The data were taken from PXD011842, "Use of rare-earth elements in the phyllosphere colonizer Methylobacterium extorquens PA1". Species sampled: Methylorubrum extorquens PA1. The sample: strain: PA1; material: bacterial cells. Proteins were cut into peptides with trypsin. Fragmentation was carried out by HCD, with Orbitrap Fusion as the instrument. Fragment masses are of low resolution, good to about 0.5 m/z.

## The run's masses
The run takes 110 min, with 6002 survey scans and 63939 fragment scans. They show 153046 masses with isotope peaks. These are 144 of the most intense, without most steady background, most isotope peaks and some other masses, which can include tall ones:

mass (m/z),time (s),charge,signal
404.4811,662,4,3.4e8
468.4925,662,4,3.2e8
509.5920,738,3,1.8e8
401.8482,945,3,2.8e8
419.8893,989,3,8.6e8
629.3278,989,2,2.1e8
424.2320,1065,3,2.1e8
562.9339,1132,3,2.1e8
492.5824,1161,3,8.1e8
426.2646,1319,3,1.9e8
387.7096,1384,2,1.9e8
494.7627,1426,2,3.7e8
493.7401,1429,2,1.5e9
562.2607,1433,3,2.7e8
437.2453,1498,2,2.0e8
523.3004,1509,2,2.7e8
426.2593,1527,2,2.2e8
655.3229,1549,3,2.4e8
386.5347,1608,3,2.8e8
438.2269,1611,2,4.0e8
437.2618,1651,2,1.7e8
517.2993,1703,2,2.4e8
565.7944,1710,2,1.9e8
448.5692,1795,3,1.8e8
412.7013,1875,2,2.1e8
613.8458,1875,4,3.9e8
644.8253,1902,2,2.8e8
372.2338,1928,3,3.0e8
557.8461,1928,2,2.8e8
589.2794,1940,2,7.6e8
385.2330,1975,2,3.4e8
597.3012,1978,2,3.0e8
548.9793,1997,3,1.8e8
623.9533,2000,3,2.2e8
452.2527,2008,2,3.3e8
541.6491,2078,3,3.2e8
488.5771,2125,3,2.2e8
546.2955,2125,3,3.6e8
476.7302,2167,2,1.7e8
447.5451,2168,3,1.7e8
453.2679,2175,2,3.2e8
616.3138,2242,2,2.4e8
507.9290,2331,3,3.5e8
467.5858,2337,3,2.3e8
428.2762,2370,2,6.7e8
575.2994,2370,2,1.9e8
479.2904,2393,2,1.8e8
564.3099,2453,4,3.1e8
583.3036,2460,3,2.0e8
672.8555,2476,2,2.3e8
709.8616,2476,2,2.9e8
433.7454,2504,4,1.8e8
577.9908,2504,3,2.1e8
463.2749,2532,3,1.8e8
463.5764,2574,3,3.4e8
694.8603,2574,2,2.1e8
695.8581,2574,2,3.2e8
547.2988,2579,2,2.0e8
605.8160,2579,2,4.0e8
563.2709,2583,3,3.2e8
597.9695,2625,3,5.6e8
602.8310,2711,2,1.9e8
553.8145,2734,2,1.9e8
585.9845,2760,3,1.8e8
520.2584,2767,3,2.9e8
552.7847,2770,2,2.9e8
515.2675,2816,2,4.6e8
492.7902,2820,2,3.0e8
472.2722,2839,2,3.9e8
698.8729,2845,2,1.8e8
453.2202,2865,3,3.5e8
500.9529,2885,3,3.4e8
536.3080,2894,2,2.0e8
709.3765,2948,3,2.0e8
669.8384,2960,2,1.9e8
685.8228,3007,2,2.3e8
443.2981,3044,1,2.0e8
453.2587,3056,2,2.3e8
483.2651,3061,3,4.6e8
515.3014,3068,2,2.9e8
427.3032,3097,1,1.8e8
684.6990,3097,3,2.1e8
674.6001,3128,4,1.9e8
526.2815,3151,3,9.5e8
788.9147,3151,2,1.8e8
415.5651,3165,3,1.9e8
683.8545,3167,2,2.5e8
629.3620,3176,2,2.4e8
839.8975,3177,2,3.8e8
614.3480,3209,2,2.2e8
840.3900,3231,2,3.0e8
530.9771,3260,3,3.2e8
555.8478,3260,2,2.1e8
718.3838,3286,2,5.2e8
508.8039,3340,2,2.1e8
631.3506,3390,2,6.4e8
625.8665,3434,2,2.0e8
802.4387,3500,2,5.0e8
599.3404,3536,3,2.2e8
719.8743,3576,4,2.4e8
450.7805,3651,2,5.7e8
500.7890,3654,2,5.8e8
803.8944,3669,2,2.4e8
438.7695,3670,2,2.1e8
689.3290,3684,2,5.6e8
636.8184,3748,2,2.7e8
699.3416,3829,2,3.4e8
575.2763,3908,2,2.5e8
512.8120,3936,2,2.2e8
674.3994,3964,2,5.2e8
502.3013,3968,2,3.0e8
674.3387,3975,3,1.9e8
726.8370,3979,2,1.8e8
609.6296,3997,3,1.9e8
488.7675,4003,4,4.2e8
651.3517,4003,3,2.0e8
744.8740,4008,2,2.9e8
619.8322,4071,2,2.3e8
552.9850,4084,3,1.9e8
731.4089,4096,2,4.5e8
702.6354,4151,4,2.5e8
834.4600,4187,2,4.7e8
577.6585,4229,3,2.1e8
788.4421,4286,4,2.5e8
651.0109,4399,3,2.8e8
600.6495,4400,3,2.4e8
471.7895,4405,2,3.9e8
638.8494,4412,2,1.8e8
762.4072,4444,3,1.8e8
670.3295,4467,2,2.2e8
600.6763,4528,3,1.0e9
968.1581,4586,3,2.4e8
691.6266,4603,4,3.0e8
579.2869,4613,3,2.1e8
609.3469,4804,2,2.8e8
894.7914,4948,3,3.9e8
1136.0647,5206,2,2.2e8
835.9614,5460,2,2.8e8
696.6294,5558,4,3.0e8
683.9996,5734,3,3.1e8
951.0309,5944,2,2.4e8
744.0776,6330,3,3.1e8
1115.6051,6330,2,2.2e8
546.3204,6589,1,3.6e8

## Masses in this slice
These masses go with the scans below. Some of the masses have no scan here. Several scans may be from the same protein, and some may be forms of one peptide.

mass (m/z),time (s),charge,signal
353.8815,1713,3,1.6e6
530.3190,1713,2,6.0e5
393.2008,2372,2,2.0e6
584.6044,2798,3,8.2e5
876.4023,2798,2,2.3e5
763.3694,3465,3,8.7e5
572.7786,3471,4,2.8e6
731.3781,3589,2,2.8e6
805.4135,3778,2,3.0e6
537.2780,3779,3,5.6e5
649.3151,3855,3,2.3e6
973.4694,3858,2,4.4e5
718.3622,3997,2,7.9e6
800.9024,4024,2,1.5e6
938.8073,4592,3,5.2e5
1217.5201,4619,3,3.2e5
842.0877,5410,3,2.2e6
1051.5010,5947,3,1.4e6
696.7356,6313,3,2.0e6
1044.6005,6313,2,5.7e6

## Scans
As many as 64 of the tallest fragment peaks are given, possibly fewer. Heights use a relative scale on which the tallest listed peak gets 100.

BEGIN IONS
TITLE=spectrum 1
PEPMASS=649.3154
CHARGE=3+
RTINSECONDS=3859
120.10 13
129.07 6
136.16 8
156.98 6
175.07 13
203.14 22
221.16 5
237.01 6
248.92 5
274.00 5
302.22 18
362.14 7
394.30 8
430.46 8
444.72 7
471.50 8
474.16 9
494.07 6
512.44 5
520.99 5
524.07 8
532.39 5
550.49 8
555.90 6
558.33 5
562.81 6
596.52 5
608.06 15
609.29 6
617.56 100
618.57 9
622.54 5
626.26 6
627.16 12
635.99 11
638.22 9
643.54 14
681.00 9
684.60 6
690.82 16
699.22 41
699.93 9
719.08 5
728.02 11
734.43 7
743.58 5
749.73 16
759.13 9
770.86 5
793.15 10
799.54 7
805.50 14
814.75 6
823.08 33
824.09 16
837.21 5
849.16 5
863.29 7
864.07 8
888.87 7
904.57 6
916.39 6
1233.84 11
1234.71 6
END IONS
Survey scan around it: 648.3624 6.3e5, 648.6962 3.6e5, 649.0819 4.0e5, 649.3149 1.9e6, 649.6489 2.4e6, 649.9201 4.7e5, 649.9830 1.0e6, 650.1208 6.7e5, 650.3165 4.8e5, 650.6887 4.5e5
Fragment assignments:
1233.84  y10+
617.56  y10++
749.73  y12++ +TY
823.08  y13++ +F
203.14  b2+ +SD
302.22  b3+ +V
175.07  y1+ or a2+
699.22  y11++ or b12++
643.54  precursor-H2O+++
120.10  imm F
136.16  imm Y
1234.71  y10+ isotope
Putative peptide: SDVFTYPDQTKNDFLR (good, 90%)
From: TonB-dependent receptor (BK022_10100, A0A1S1P1B2, Methylorubrum extorquens)

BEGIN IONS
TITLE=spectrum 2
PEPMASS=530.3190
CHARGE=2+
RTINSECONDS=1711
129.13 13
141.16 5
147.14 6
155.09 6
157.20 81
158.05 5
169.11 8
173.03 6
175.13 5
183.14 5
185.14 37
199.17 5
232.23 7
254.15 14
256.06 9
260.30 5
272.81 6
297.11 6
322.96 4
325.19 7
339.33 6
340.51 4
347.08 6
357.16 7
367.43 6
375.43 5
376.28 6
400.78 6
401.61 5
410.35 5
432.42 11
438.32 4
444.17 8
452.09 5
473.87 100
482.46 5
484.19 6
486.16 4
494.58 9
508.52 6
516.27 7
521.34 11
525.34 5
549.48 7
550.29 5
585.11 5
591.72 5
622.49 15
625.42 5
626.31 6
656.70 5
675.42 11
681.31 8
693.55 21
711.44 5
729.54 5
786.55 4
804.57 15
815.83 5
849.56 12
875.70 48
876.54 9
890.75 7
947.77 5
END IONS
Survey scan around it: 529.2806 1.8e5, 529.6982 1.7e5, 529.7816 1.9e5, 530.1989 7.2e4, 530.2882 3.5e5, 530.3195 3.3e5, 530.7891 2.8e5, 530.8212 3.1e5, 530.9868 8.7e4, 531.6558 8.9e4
Fragment assignments:
147.14  y1+ +K
260.30  y2+ +L
525.34  y4+ +HQ
622.49  y5+ +P
693.55  y6+ +A
849.56  y8+ +GV
473.87  y9++ +P
367.43  b4+
438.32  b5+ +A
129.13  y1-H2O+
675.42  y6-H2O+
339.33  a4+
521.34  precursor-H2O++
Putative peptide: LPGVAPHQLK (firm, 99%)
From: TonB-dependent receptor (BK022_10100, A0A1S1P1B2, Methylorubrum extorquens)

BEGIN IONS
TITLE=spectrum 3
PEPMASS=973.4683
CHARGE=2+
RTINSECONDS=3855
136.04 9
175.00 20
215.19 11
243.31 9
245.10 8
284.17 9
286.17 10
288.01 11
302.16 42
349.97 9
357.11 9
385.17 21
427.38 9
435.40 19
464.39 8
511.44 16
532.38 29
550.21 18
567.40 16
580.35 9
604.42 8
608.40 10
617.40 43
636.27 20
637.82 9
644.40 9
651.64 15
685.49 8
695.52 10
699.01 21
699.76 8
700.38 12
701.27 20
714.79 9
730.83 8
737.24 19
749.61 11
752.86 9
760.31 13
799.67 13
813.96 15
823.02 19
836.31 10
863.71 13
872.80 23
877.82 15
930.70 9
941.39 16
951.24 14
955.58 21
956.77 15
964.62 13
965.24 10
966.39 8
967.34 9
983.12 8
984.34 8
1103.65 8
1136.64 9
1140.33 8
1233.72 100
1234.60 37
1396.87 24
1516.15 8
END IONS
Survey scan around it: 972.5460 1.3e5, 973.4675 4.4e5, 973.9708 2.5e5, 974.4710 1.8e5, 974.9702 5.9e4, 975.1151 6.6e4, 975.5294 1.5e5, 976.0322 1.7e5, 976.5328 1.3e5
Same neutral mass as scan 1, in a different charge state and at about the same time. The peaks in common include scan 1's b3+, y10+, y10++, y12++ and y13++.
Fragment assignments:
288.01  y2+ +LR
435.40  y3+ +F
511.44  y8++
1136.64  y9+ +D
1233.72  y10+ +P
617.40  y10++
749.61  y12++ +TY
823.02  y13++ +F
872.80  y14++ +V
302.16  b3+ +SDV
284.17  b3-H2O+
695.52  b6-H2O+
685.49  a6+
175.00  y1+ or a2+
532.38  b5-H2O+ or y4-H2O+
550.21  b5+ or y4+
699.01  y11++ or b12++
1396.87  y11+ or b12+
964.62  precursor-H2O++
136.04  imm Y
1234.60  y10+ isotope
Putative peptide: SDVFTYPDQTKNDFLR (firm, 99%)
From: TonB-dependent receptor (BK022_10100, A0A1S1P1B2, Methylorubrum extorquens)

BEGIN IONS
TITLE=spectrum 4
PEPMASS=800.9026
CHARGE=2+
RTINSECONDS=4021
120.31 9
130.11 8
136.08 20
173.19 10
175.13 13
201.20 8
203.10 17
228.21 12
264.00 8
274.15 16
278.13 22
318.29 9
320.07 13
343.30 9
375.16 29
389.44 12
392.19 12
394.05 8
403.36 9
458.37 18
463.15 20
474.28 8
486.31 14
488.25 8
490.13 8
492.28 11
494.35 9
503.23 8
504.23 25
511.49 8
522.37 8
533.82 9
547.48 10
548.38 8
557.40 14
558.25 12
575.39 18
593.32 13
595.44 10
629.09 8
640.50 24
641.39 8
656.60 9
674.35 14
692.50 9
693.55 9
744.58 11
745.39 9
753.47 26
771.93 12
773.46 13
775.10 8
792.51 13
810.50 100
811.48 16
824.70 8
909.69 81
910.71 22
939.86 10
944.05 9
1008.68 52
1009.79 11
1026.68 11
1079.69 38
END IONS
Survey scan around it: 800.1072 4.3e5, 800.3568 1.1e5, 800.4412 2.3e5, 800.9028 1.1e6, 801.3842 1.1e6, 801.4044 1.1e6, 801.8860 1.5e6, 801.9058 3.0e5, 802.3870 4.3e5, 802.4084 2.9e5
Fragment assignments:
640.50  y5+
753.47  y6+ +L
810.50  y7+ +G
909.69  y8+ +V
1008.68  y9+ +V
1079.69  y10+ +A
203.10  b2+ +TT
375.16  b4+ +GD
522.37  b5+ +F
593.32  b6+ +A
692.50  b7+ +V
504.23  b5-H2O+
575.39  b6-H2O+
674.35  b7-H2O+
773.46  b8-H2O+
494.35  a5+
175.13  y1+ or a2+
120.31  imm F
136.08  imm Y
641.39  y5+ isotope
811.48  y7+ isotope
910.71  y8+ isotope
1009.79  y9+ isotope
Putative peptide: TTGDFAVVGLNTSYR (firm, 99%)
From: TonB-dependent receptor (BK022_10100, A0A1S1P1B2, Methylorubrum extorquens)

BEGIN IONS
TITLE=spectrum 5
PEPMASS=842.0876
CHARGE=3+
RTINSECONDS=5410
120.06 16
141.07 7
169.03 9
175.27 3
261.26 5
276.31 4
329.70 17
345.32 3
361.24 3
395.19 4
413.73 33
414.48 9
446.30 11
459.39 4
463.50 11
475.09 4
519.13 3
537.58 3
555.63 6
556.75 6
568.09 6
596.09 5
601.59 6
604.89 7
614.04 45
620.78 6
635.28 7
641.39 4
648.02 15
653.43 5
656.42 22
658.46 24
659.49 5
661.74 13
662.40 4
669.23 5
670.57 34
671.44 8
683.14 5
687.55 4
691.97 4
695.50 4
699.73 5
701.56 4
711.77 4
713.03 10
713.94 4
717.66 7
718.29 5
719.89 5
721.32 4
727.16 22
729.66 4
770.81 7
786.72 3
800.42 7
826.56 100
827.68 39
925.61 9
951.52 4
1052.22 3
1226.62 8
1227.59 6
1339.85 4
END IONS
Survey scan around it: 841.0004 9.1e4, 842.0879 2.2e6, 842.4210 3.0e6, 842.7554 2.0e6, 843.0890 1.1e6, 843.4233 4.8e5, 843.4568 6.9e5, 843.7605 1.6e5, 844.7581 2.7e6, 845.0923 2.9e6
Fragment assignments:
175.27  y1+ +R
345.32  y3+ +IG
446.30  y4+ +T
658.46  y6+ +PD
329.70  y6++
826.56  y8+ +PA
413.73  y8++
925.61  y9+ +V
463.50  y9++
276.31  b3+ +AGF
1226.62  b11+
614.04  b11++
670.57  b12++ +I
727.16  b13++ +L
800.42  b14++ +F
604.89  b11-H2O++
661.74  b12-H2O++ or b12-NH3++
120.06  imm F
659.49  y6+ isotope
827.68  y8+ isotope
1227.59  b11+ isotope
Putative peptide: AGFFSTRNDDDILFVPAPDTIGR (firm, 99%)
From: TonB-dependent receptor (BK022_10100, A0A1S1P1B2, Methylorubrum extorquens)

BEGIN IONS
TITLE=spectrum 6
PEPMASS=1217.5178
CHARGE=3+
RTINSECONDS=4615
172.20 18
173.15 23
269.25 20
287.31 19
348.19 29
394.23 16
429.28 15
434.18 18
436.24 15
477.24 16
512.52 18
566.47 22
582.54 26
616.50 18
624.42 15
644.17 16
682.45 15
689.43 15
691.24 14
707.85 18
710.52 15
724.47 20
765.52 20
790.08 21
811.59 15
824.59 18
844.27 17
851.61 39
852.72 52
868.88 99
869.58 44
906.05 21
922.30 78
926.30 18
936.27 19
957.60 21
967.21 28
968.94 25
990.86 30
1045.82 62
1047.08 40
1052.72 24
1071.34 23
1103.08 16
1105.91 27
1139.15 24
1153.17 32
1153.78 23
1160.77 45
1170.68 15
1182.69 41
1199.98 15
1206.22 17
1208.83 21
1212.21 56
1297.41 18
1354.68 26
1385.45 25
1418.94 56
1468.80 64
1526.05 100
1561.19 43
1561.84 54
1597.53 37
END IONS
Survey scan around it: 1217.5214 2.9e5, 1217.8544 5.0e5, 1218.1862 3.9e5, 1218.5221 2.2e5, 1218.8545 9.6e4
Fragment assignments:
582.54  y4+
710.52  y5+ +Q
824.59  y6+ +N
1182.69  y10+
1045.82  y17++
1103.08  y18++ +D
1297.41  y21++ +C[Carbamidomethyl]EV
1418.94  y23++ +EN
1526.05  y25++ +DV
1561.19  y26++ +A
173.15  b2+ +TA
287.31  b3+ +N
1047.08  b19++
1170.68  b21++ +C[Carbamidomethyl]S
269.25  b3-H2O+
Putative peptide: TANGDAADVENC[Carbamidomethyl]EVDERFVC[Carbamidomethyl]SEGADDNQFFLR (good, 90%)
From: TonB-dependent receptor (BK022_10100, A0A1S1P1B2, Methylorubrum extorquens)

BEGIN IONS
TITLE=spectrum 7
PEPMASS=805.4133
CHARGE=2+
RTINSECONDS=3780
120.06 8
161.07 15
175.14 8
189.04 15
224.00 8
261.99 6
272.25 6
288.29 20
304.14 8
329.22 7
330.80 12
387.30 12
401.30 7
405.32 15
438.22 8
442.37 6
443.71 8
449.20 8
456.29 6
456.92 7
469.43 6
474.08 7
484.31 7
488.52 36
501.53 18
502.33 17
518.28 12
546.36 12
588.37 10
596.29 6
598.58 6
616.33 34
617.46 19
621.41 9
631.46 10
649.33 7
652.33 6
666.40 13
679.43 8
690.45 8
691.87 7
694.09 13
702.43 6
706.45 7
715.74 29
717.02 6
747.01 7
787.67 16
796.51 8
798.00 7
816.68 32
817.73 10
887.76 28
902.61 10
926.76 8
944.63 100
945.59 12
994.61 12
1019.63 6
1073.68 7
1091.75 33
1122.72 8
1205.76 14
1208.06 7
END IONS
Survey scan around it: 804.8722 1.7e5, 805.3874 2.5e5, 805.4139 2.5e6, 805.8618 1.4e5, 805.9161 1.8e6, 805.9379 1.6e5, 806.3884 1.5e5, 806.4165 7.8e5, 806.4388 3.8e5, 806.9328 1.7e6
Fragment assignments:
175.14  y1+ +R
288.29  y2+ +I
488.52  y4+ +TV
616.33  y5+ +Q
715.74  y6+ +V
816.68  y7+ +T
887.76  y8+ +A
944.63  y9+ +G
1091.75  y10+ +F
546.36  y10++
1205.76  y11+ +N
189.04  b2+ +TS
405.32  b4+ +TD
666.40  b6+ +NF
994.61  b10+
1122.72  b11+ +Q
598.58  y5-H2O+
926.76  y9-H2O+
1073.68  y10-H2O+
272.25  b3-H2O+
649.33  b6-NH3+
706.45  b7-NH3+
161.07  a2+
387.30  y3+ or b4-H2O+
796.51  precursor-H2O++
120.06  imm F
817.73  y7+ isotope
945.59  y9+ isotope
Putative peptide: TSTDNFGATVQTVIR (firm, 99%)
From: TonB-dependent receptor (BK022_10100, A0A1S1P1B2, Methylorubrum extorquens)

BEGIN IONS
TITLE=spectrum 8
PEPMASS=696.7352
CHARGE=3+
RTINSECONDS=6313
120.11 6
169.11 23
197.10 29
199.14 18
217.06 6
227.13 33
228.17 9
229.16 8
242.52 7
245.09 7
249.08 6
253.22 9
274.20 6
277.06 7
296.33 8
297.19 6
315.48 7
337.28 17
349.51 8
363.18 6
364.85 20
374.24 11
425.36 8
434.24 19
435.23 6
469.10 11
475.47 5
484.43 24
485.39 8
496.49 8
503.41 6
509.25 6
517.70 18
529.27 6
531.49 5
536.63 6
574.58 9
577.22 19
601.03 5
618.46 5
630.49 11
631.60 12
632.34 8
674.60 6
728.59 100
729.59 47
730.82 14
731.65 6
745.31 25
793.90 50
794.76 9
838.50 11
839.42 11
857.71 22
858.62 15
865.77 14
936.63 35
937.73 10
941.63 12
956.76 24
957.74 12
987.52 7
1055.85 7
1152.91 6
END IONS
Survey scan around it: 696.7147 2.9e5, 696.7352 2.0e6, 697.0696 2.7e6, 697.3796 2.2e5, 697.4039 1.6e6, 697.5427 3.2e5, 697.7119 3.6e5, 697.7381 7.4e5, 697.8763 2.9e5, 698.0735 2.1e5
Fragment assignments:
274.20  y2+ +VR
484.43  y4+ +PL
631.60  y5+ +F
728.59  y6+ +P
364.85  y6++
857.71  y7+ +E
956.76  y8+ +V
1055.85  y9+ +V
1152.91  y10+ +P
577.22  y10++
745.31  y14++
793.90  y15++ +P
227.13  b2+ +IL
374.24  b3+ +F
503.41  b4+ +E
349.51  b6++ +PP
865.77  b8+ +PA
936.63  b9+ +A
469.10  b9++
517.70  b10++ +P
475.47  a4+
120.11  imm F
858.62  y7+ isotope
937.73  b9+ isotope
Putative peptide: ILFEPPPAAPVVEPFPLVR (firm, 99%)
From: TonB-dependent receptor (BK022_10100, A0A1S1P1B2, Methylorubrum extorquens)

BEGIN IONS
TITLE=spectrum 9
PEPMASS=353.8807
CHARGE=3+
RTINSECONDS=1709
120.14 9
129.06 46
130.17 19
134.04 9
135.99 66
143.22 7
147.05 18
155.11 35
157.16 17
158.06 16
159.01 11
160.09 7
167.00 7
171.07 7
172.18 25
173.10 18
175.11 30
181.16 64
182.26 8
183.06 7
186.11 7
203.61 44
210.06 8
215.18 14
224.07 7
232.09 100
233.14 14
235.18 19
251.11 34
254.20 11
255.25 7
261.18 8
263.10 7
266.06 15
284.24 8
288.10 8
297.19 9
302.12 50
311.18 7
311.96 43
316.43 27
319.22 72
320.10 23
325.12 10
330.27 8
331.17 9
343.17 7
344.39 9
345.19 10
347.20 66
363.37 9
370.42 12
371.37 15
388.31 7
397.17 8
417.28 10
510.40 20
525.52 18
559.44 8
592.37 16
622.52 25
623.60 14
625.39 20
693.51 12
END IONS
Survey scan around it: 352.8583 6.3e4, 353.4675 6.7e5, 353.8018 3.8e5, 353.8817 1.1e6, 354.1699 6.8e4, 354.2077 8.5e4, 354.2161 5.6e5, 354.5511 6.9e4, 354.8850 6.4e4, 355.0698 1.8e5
Same neutral mass as scan 2, in a different charge state and at about the same time. Shared peaks include that scan's y1+, y4+, y5+ and y6+.
Fragment assignments:
147.05  y1+ +K
388.31  y3+ +QL
525.52  y4+ +H
622.52  y5+ +P
311.96  y5++
693.51  y6+ +A
347.20  y6++
232.09  y6+++
397.17  y7++ +V
370.42  y3-H2O+
371.37  y3-NH3+
Putative peptide: LPGVAPHQLK (firm, 98%)
From: TonB-dependent receptor (BK022_10100, A0A1S1P1B2, Methylorubrum extorquens)

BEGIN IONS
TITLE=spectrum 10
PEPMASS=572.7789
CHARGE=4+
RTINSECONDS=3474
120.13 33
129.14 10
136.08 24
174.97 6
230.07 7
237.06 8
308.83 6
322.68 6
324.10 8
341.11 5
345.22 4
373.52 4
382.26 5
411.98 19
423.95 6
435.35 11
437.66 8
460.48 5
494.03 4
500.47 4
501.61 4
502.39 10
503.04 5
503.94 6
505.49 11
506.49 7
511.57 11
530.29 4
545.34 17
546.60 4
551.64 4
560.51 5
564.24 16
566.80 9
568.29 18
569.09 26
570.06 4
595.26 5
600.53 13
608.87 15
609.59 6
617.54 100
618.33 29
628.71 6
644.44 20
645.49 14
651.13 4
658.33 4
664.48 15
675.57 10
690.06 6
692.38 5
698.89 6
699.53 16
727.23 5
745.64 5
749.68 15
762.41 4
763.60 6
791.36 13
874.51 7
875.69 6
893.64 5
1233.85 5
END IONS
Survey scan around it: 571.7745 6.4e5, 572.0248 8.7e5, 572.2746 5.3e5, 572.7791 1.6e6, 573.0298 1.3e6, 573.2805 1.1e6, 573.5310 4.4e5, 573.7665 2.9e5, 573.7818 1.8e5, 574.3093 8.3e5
Relative to scan 1, the neutral mass is about 342.16 Da heavier. Shared peaks include that scan's y10+, y10++ and y12++. Moved by the same mass: that scan's b2+ to 545.34 (b5+ here), b3+ to 644.44 (b6+ here).
Fragment assignments:
435.35  y3+ +FLR
664.48  y5+ +ND
893.64  y7+ +TK
511.57  y8++ +Q
569.09  y9++ +D
1233.85  y10+ +P
617.54  y10++
749.68  y12++ +TY
545.34  b5+
644.44  b6+ +V
791.36  b7+ +F
874.51  b8-H2O+
120.13  imm F
136.08  imm Y
Putative peptide: ADRSDVFTYPDQTKNDFLR (firm, 99%)
From: TonB-dependent receptor (BK022_10100, A0A1S1P1B2, Methylorubrum extorquens)

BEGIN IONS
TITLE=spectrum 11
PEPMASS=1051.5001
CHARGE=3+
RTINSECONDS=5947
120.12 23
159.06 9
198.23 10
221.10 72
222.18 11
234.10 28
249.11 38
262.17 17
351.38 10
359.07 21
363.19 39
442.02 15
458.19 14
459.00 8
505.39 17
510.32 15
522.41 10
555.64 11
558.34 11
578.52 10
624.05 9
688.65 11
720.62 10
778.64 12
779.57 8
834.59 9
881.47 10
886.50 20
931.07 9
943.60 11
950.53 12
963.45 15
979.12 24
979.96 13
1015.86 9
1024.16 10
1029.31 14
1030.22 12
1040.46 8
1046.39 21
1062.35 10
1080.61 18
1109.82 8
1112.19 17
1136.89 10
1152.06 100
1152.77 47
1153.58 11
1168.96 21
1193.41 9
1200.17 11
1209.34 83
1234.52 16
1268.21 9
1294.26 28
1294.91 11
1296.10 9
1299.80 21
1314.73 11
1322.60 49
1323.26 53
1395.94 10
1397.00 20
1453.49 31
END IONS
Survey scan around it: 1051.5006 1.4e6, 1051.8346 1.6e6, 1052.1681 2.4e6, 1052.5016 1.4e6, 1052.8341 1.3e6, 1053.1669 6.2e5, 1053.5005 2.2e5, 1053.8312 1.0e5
Fragment assignments:
778.64  y6+
943.60  y16++
979.12  y17++ +A
1322.60  y24++
1395.94  y25++ +F
931.07  y25+++
249.11  b2+ +TF
363.19  b3+ +N
510.32  b4+ +F
1152.77  b21++
221.10  a2+
120.12  imm F
Putative peptide: TFNFGGINPTFADRFDEGGPYAFLNQTR (good, 90%)
From: TonB-dependent receptor (BK022_10100, A0A1S1P1B2, Methylorubrum extorquens)

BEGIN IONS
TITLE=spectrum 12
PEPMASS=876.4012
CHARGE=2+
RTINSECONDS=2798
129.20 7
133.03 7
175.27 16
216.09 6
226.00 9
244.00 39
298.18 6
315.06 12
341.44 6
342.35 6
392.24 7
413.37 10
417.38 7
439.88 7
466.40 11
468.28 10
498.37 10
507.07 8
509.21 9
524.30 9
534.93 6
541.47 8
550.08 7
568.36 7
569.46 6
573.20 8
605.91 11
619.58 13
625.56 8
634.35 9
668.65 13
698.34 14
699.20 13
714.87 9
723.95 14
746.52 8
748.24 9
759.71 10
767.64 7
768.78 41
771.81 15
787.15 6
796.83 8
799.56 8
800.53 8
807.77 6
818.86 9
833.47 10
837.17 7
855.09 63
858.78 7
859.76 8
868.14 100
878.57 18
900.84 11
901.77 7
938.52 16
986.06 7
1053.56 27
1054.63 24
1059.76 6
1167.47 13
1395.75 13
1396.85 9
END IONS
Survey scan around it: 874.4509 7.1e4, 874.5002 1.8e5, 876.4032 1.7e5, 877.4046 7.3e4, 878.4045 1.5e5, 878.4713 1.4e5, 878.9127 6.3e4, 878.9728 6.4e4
Fragment assignments:
175.27  y1+ +R
466.40  y3+ +YQ
938.52  y7+
1053.56  y8+ +N[Deamidated]
619.58  y10++ +AL
1395.75  y12+ +GT
698.34  y12++
244.00  b2+ +DQ
498.37  b5-NH3+
568.36  b6-H2O+
216.09  a2+
1396.85  y12+ isotope
Putative peptide: DQIGTALN[Deamidated]GDHYYQR (firm, 98%)
From: TonB-dependent receptor (BK022_10100, A0A1S1P1B2, Methylorubrum extorquens)

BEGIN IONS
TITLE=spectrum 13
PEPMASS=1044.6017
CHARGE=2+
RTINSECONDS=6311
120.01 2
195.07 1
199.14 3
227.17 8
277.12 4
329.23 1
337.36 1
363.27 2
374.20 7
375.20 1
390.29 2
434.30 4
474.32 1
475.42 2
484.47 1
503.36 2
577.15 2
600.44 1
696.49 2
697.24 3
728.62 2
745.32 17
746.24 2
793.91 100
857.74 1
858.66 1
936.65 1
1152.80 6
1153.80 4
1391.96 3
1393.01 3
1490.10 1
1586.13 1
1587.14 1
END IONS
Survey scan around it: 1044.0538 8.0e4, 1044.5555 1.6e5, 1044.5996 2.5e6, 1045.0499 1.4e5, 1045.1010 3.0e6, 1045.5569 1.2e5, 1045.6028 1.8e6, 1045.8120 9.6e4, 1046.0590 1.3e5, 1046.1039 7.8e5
The same neutral mass as scan 8, at another charge and at about the same time. Shared peaks include that scan's b3+, b4+, b9+, y4+, y6+, y10+, y14++ and y15++.
Fragment assignments:
484.47  y4+
728.62  y6+ +PF
1152.80  y10+
1391.96  y13+ +PAA
745.32  y14++ +P
793.91  y15++ +P
227.17  b2+ +IL
374.20  b3+ +F
503.36  b4+ +E
600.44  b5+ +P
936.65  b9+
199.14  a2+
120.01  imm F
375.20  b3+ isotope
1153.80  y10+ isotope
1393.01  y13+ isotope
Putative peptide: ILFEPPPAAPVVEPFPLVR (firm, 99%)
From: TonB-dependent receptor (BK022_10100, A0A1S1P1B2, Methylorubrum extorquens)

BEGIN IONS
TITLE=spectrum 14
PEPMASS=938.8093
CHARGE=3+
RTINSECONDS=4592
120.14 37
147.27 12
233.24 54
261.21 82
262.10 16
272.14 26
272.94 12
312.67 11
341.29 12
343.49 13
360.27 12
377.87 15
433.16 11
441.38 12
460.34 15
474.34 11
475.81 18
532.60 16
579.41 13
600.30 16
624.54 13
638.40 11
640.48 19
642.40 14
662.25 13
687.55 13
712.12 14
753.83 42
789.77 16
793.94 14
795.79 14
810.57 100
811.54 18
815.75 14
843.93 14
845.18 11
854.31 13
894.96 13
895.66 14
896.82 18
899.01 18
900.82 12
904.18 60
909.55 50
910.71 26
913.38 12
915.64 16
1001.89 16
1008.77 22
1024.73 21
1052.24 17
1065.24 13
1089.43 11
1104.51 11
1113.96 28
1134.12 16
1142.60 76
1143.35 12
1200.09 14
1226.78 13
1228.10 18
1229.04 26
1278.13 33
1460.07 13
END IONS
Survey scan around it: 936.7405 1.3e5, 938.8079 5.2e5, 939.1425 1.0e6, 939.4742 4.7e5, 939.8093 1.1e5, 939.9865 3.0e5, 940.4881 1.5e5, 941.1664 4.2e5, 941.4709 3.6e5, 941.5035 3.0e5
Compared with scan 4, this peptide measures about 1213.62 Da heavier. Shared peaks include scan 4's y5+, y6+, y7+, y8+ and y9+.
Fragment assignments:
640.48  y5+
753.83  y6+ +L
810.57  y7+ +G
909.55  y8+ +V
1008.77  y9+ +V
1226.78  y11+ +FA
1228.10  y23++
1278.13  y24++ +V
261.21  b2+ +FL
360.27  b3+ +V
532.60  b5+ +GD
904.18  b17++
233.24  a2+
120.14  imm F
811.54  y7+ isotope
910.71  y8+ isotope
Putative peptide: FLVGDPTNQNKTTGDFAVVGLNTSYR (good, 90%)
From: TonB-dependent receptor (BK022_10100, A0A1S1P1B2, Methylorubrum extorquens)

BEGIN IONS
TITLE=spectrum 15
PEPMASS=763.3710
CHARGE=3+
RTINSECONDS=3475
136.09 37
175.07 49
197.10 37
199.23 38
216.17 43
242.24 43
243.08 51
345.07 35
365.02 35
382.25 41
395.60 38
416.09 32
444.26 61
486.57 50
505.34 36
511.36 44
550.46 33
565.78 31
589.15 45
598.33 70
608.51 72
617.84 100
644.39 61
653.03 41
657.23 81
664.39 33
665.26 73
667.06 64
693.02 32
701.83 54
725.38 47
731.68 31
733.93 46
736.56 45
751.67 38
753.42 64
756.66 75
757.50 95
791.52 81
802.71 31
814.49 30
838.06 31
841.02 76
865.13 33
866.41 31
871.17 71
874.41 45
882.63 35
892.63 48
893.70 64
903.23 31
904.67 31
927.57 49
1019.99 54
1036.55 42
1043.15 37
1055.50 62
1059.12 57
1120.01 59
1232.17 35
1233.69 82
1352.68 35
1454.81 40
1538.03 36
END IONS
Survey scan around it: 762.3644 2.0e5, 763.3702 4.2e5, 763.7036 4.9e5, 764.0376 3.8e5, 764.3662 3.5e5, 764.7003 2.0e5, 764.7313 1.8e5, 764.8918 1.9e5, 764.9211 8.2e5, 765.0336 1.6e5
Same neutral mass as scan 10, at another charge and at about the same time. Shared peaks include that scan's b6+, b7+, y5+, y7+ and y10+.
Fragment assignments:
175.07  y1+ +R
550.46  y4+ +DFL
664.39  y5+ +N
893.70  y7+ +TK
1233.69  y10+ +PDQ
644.39  b6+
791.52  b7+ +F
892.63  b8+ +T
1055.50  b9+ +Y
927.57  b16++
757.50  precursor-H2O+++
136.09  imm Y
Putative peptide: ADRSDVFTYPDQTKNDFLR (firm, 99%)
From: TonB-dependent receptor (BK022_10100, A0A1S1P1B2, Methylorubrum extorquens)

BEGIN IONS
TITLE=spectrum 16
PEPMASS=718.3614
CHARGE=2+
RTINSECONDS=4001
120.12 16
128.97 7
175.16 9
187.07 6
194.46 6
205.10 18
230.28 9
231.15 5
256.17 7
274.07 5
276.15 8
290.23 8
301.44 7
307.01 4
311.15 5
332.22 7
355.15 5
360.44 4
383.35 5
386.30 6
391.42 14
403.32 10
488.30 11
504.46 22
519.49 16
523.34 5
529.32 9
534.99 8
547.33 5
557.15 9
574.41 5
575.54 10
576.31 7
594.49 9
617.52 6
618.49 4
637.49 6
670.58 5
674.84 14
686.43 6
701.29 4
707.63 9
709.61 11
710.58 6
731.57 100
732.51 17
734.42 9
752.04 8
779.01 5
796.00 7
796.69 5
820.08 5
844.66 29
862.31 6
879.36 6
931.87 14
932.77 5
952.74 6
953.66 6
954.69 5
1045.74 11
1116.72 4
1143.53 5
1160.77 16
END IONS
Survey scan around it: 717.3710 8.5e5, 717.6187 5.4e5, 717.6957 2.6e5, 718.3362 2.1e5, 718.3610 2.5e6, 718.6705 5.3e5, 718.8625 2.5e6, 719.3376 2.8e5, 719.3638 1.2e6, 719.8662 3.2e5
Fragment assignments:
175.16  y1+ +R
290.23  y2+ +D
403.32  y3+ +L
504.46  y4+ +T
617.52  y5+ +L
674.84  y6+ +G
731.57  y7+ +G
844.66  y8+ +I
931.87  y9+ +S
1045.74  y10+ +N
1160.77  y11+ +D
205.10  b2+ +FG
276.15  b3+ +A
391.42  b4+ +D
386.30  y3-NH3+
488.30  b5-NH3+
574.41  b6-H2O+
575.54  b6-NH3+
734.42  a8+
709.61  precursor-H2O++
732.51  y7+ isotope
Putative peptide: FGADNSIGGLTLDR (firm, 99%)
From: TonB-dependent receptor (BK022_10100, A0A1S1P1B2, Methylorubrum extorquens)

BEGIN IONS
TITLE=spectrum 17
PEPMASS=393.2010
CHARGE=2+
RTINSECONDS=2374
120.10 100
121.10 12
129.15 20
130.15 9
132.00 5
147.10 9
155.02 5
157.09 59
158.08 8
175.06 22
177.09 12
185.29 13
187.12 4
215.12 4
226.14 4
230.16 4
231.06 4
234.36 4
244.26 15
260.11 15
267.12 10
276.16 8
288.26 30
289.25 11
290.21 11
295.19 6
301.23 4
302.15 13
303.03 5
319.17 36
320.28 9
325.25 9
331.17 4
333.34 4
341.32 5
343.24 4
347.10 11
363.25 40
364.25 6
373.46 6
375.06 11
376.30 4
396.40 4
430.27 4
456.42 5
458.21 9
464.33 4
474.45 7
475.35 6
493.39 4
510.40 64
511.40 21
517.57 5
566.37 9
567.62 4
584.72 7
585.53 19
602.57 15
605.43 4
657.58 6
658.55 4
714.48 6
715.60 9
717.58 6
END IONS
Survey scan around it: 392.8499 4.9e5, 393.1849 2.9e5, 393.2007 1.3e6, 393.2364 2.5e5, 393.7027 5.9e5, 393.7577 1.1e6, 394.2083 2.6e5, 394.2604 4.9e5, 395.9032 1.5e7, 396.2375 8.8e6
Fragment assignments:
175.06  y1+ +R
363.25  y3+ +ST
510.40  y4+ +F
714.48  y6+ +GF
129.15  b2+ +AG
157.09  y1-H2O+
276.16  b3+ or y2+
120.10  imm F
364.25  y3+ isotope
511.40  y4+ isotope
Putative peptide: AGFFSTR (firm, 99%)
From: TonB-dependent receptor (BK022_10100, A0A1S1P1B2, Methylorubrum extorquens)

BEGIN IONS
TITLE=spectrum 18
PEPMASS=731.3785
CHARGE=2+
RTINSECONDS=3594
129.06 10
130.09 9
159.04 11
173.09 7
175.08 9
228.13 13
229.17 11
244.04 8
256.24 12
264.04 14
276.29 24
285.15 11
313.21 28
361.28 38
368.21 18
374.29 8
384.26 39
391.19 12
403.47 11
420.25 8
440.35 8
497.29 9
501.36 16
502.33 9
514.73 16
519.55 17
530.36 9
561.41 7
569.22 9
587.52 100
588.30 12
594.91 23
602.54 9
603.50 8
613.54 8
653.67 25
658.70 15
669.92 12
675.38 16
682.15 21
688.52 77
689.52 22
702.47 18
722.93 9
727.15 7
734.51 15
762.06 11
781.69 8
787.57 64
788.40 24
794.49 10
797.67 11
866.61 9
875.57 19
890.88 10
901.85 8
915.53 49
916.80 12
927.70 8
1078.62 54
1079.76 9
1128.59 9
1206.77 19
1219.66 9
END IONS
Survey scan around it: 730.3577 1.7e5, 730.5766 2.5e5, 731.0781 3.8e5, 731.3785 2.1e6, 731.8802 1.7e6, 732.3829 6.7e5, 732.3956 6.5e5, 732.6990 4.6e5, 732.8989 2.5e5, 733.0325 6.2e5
Fragment assignments:
175.08  y1+ +R
361.28  y2+ +W
587.52  y4+ +PE
688.52  y5+ +T
787.57  y6+ +V
915.53  y7+ +Q
1078.62  y8+ +Y
1206.77  y9+ +Q
653.67  y10++ +V
682.15  y11++ +G
256.24  b3+ +VGV
384.26  b4+ +Q
675.38  b6+ +YQ
875.57  b8+ +VT
530.36  b5-NH3+
129.06  a2+
228.13  a3+
159.04  imm W
689.52  y5+ isotope
788.40  y6+ isotope
1079.76  y8+ isotope
Putative peptide: VGVQYQVTPEWR (firm, 99%)
From: TonB-dependent receptor (BK022_10100, A0A1S1P1B2, Methylorubrum extorquens)

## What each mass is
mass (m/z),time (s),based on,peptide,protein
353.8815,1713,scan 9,LPGVAPHQLK,TonB-dependent receptor (A0A1S1P1B2)
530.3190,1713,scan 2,LPGVAPHQLK,TonB-dependent receptor (A0A1S1P1B2)
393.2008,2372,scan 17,AGFFSTR,TonB-dependent receptor (A0A1S1P1B2)
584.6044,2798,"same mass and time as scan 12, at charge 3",DQIGTALN[Deamidated]GDHYYQR,TonB-dependent receptor (A0A1S1P1B2)
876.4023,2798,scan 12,DQIGTALN[Deamidated]GDHYYQR,TonB-dependent receptor (A0A1S1P1B2)
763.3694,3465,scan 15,ADRSDVFTYPDQTKNDFLR,TonB-dependent receptor (A0A1S1P1B2)
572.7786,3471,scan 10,ADRSDVFTYPDQTKNDFLR,TonB-dependent receptor (A0A1S1P1B2)
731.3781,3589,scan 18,VGVQYQVTPEWR,TonB-dependent receptor (A0A1S1P1B2)
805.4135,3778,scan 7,TSTDNFGATVQTVIR,TonB-dependent receptor (A0A1S1P1B2)
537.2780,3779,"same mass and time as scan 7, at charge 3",TSTDNFGATVQTVIR,TonB-dependent receptor (A0A1S1P1B2)
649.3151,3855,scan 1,SDVFTYPDQTKNDFLR,TonB-dependent receptor (A0A1S1P1B2)
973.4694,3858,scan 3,SDVFTYPDQTKNDFLR,TonB-dependent receptor (A0A1S1P1B2)
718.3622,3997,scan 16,FGADNSIGGLTLDR,TonB-dependent receptor (A0A1S1P1B2)
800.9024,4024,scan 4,TTGDFAVVGLNTSYR,TonB-dependent receptor (A0A1S1P1B2)
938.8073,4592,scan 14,FLVGDPTNQNKTTGDFAVVGLNTSYR,TonB-dependent receptor (A0A1S1P1B2)
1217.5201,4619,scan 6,TANGDAADVENC[Carbamidomethyl]EVDERFVC[Carbamidomethyl]SEGADDNQFFLR,TonB-dependent receptor (A0A1S1P1B2)
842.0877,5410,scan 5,AGFFSTRNDDDILFVPAPDTIGR,TonB-dependent receptor (A0A1S1P1B2)
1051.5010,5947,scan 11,TFNFGGINPTFADRFDEGGPYAFLNQTR,TonB-dependent receptor (A0A1S1P1B2)
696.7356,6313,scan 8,ILFEPPPAAPVVEPFPLVR,TonB-dependent receptor (A0A1S1P1B2)
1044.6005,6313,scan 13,ILFEPPPAAPVVEPFPLVR,TonB-dependent receptor (A0A1S1P1B2)

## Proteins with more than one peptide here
- Scans 1, 2, 3, 4, 5, 6, 7, 8, 9, 10, 11, 12, 13, 14, 15, 16, 17 and 18: 14 peptides of TonB-dependent receptor (BK022_10100, A0A1S1P1B2, Methylorubrum extorquens). These scans cover residues 284-302, 330-361, 375-417, 440-453, 512-526, 612-634, 704-725, 737-762 and 821-839 of its 841 residues.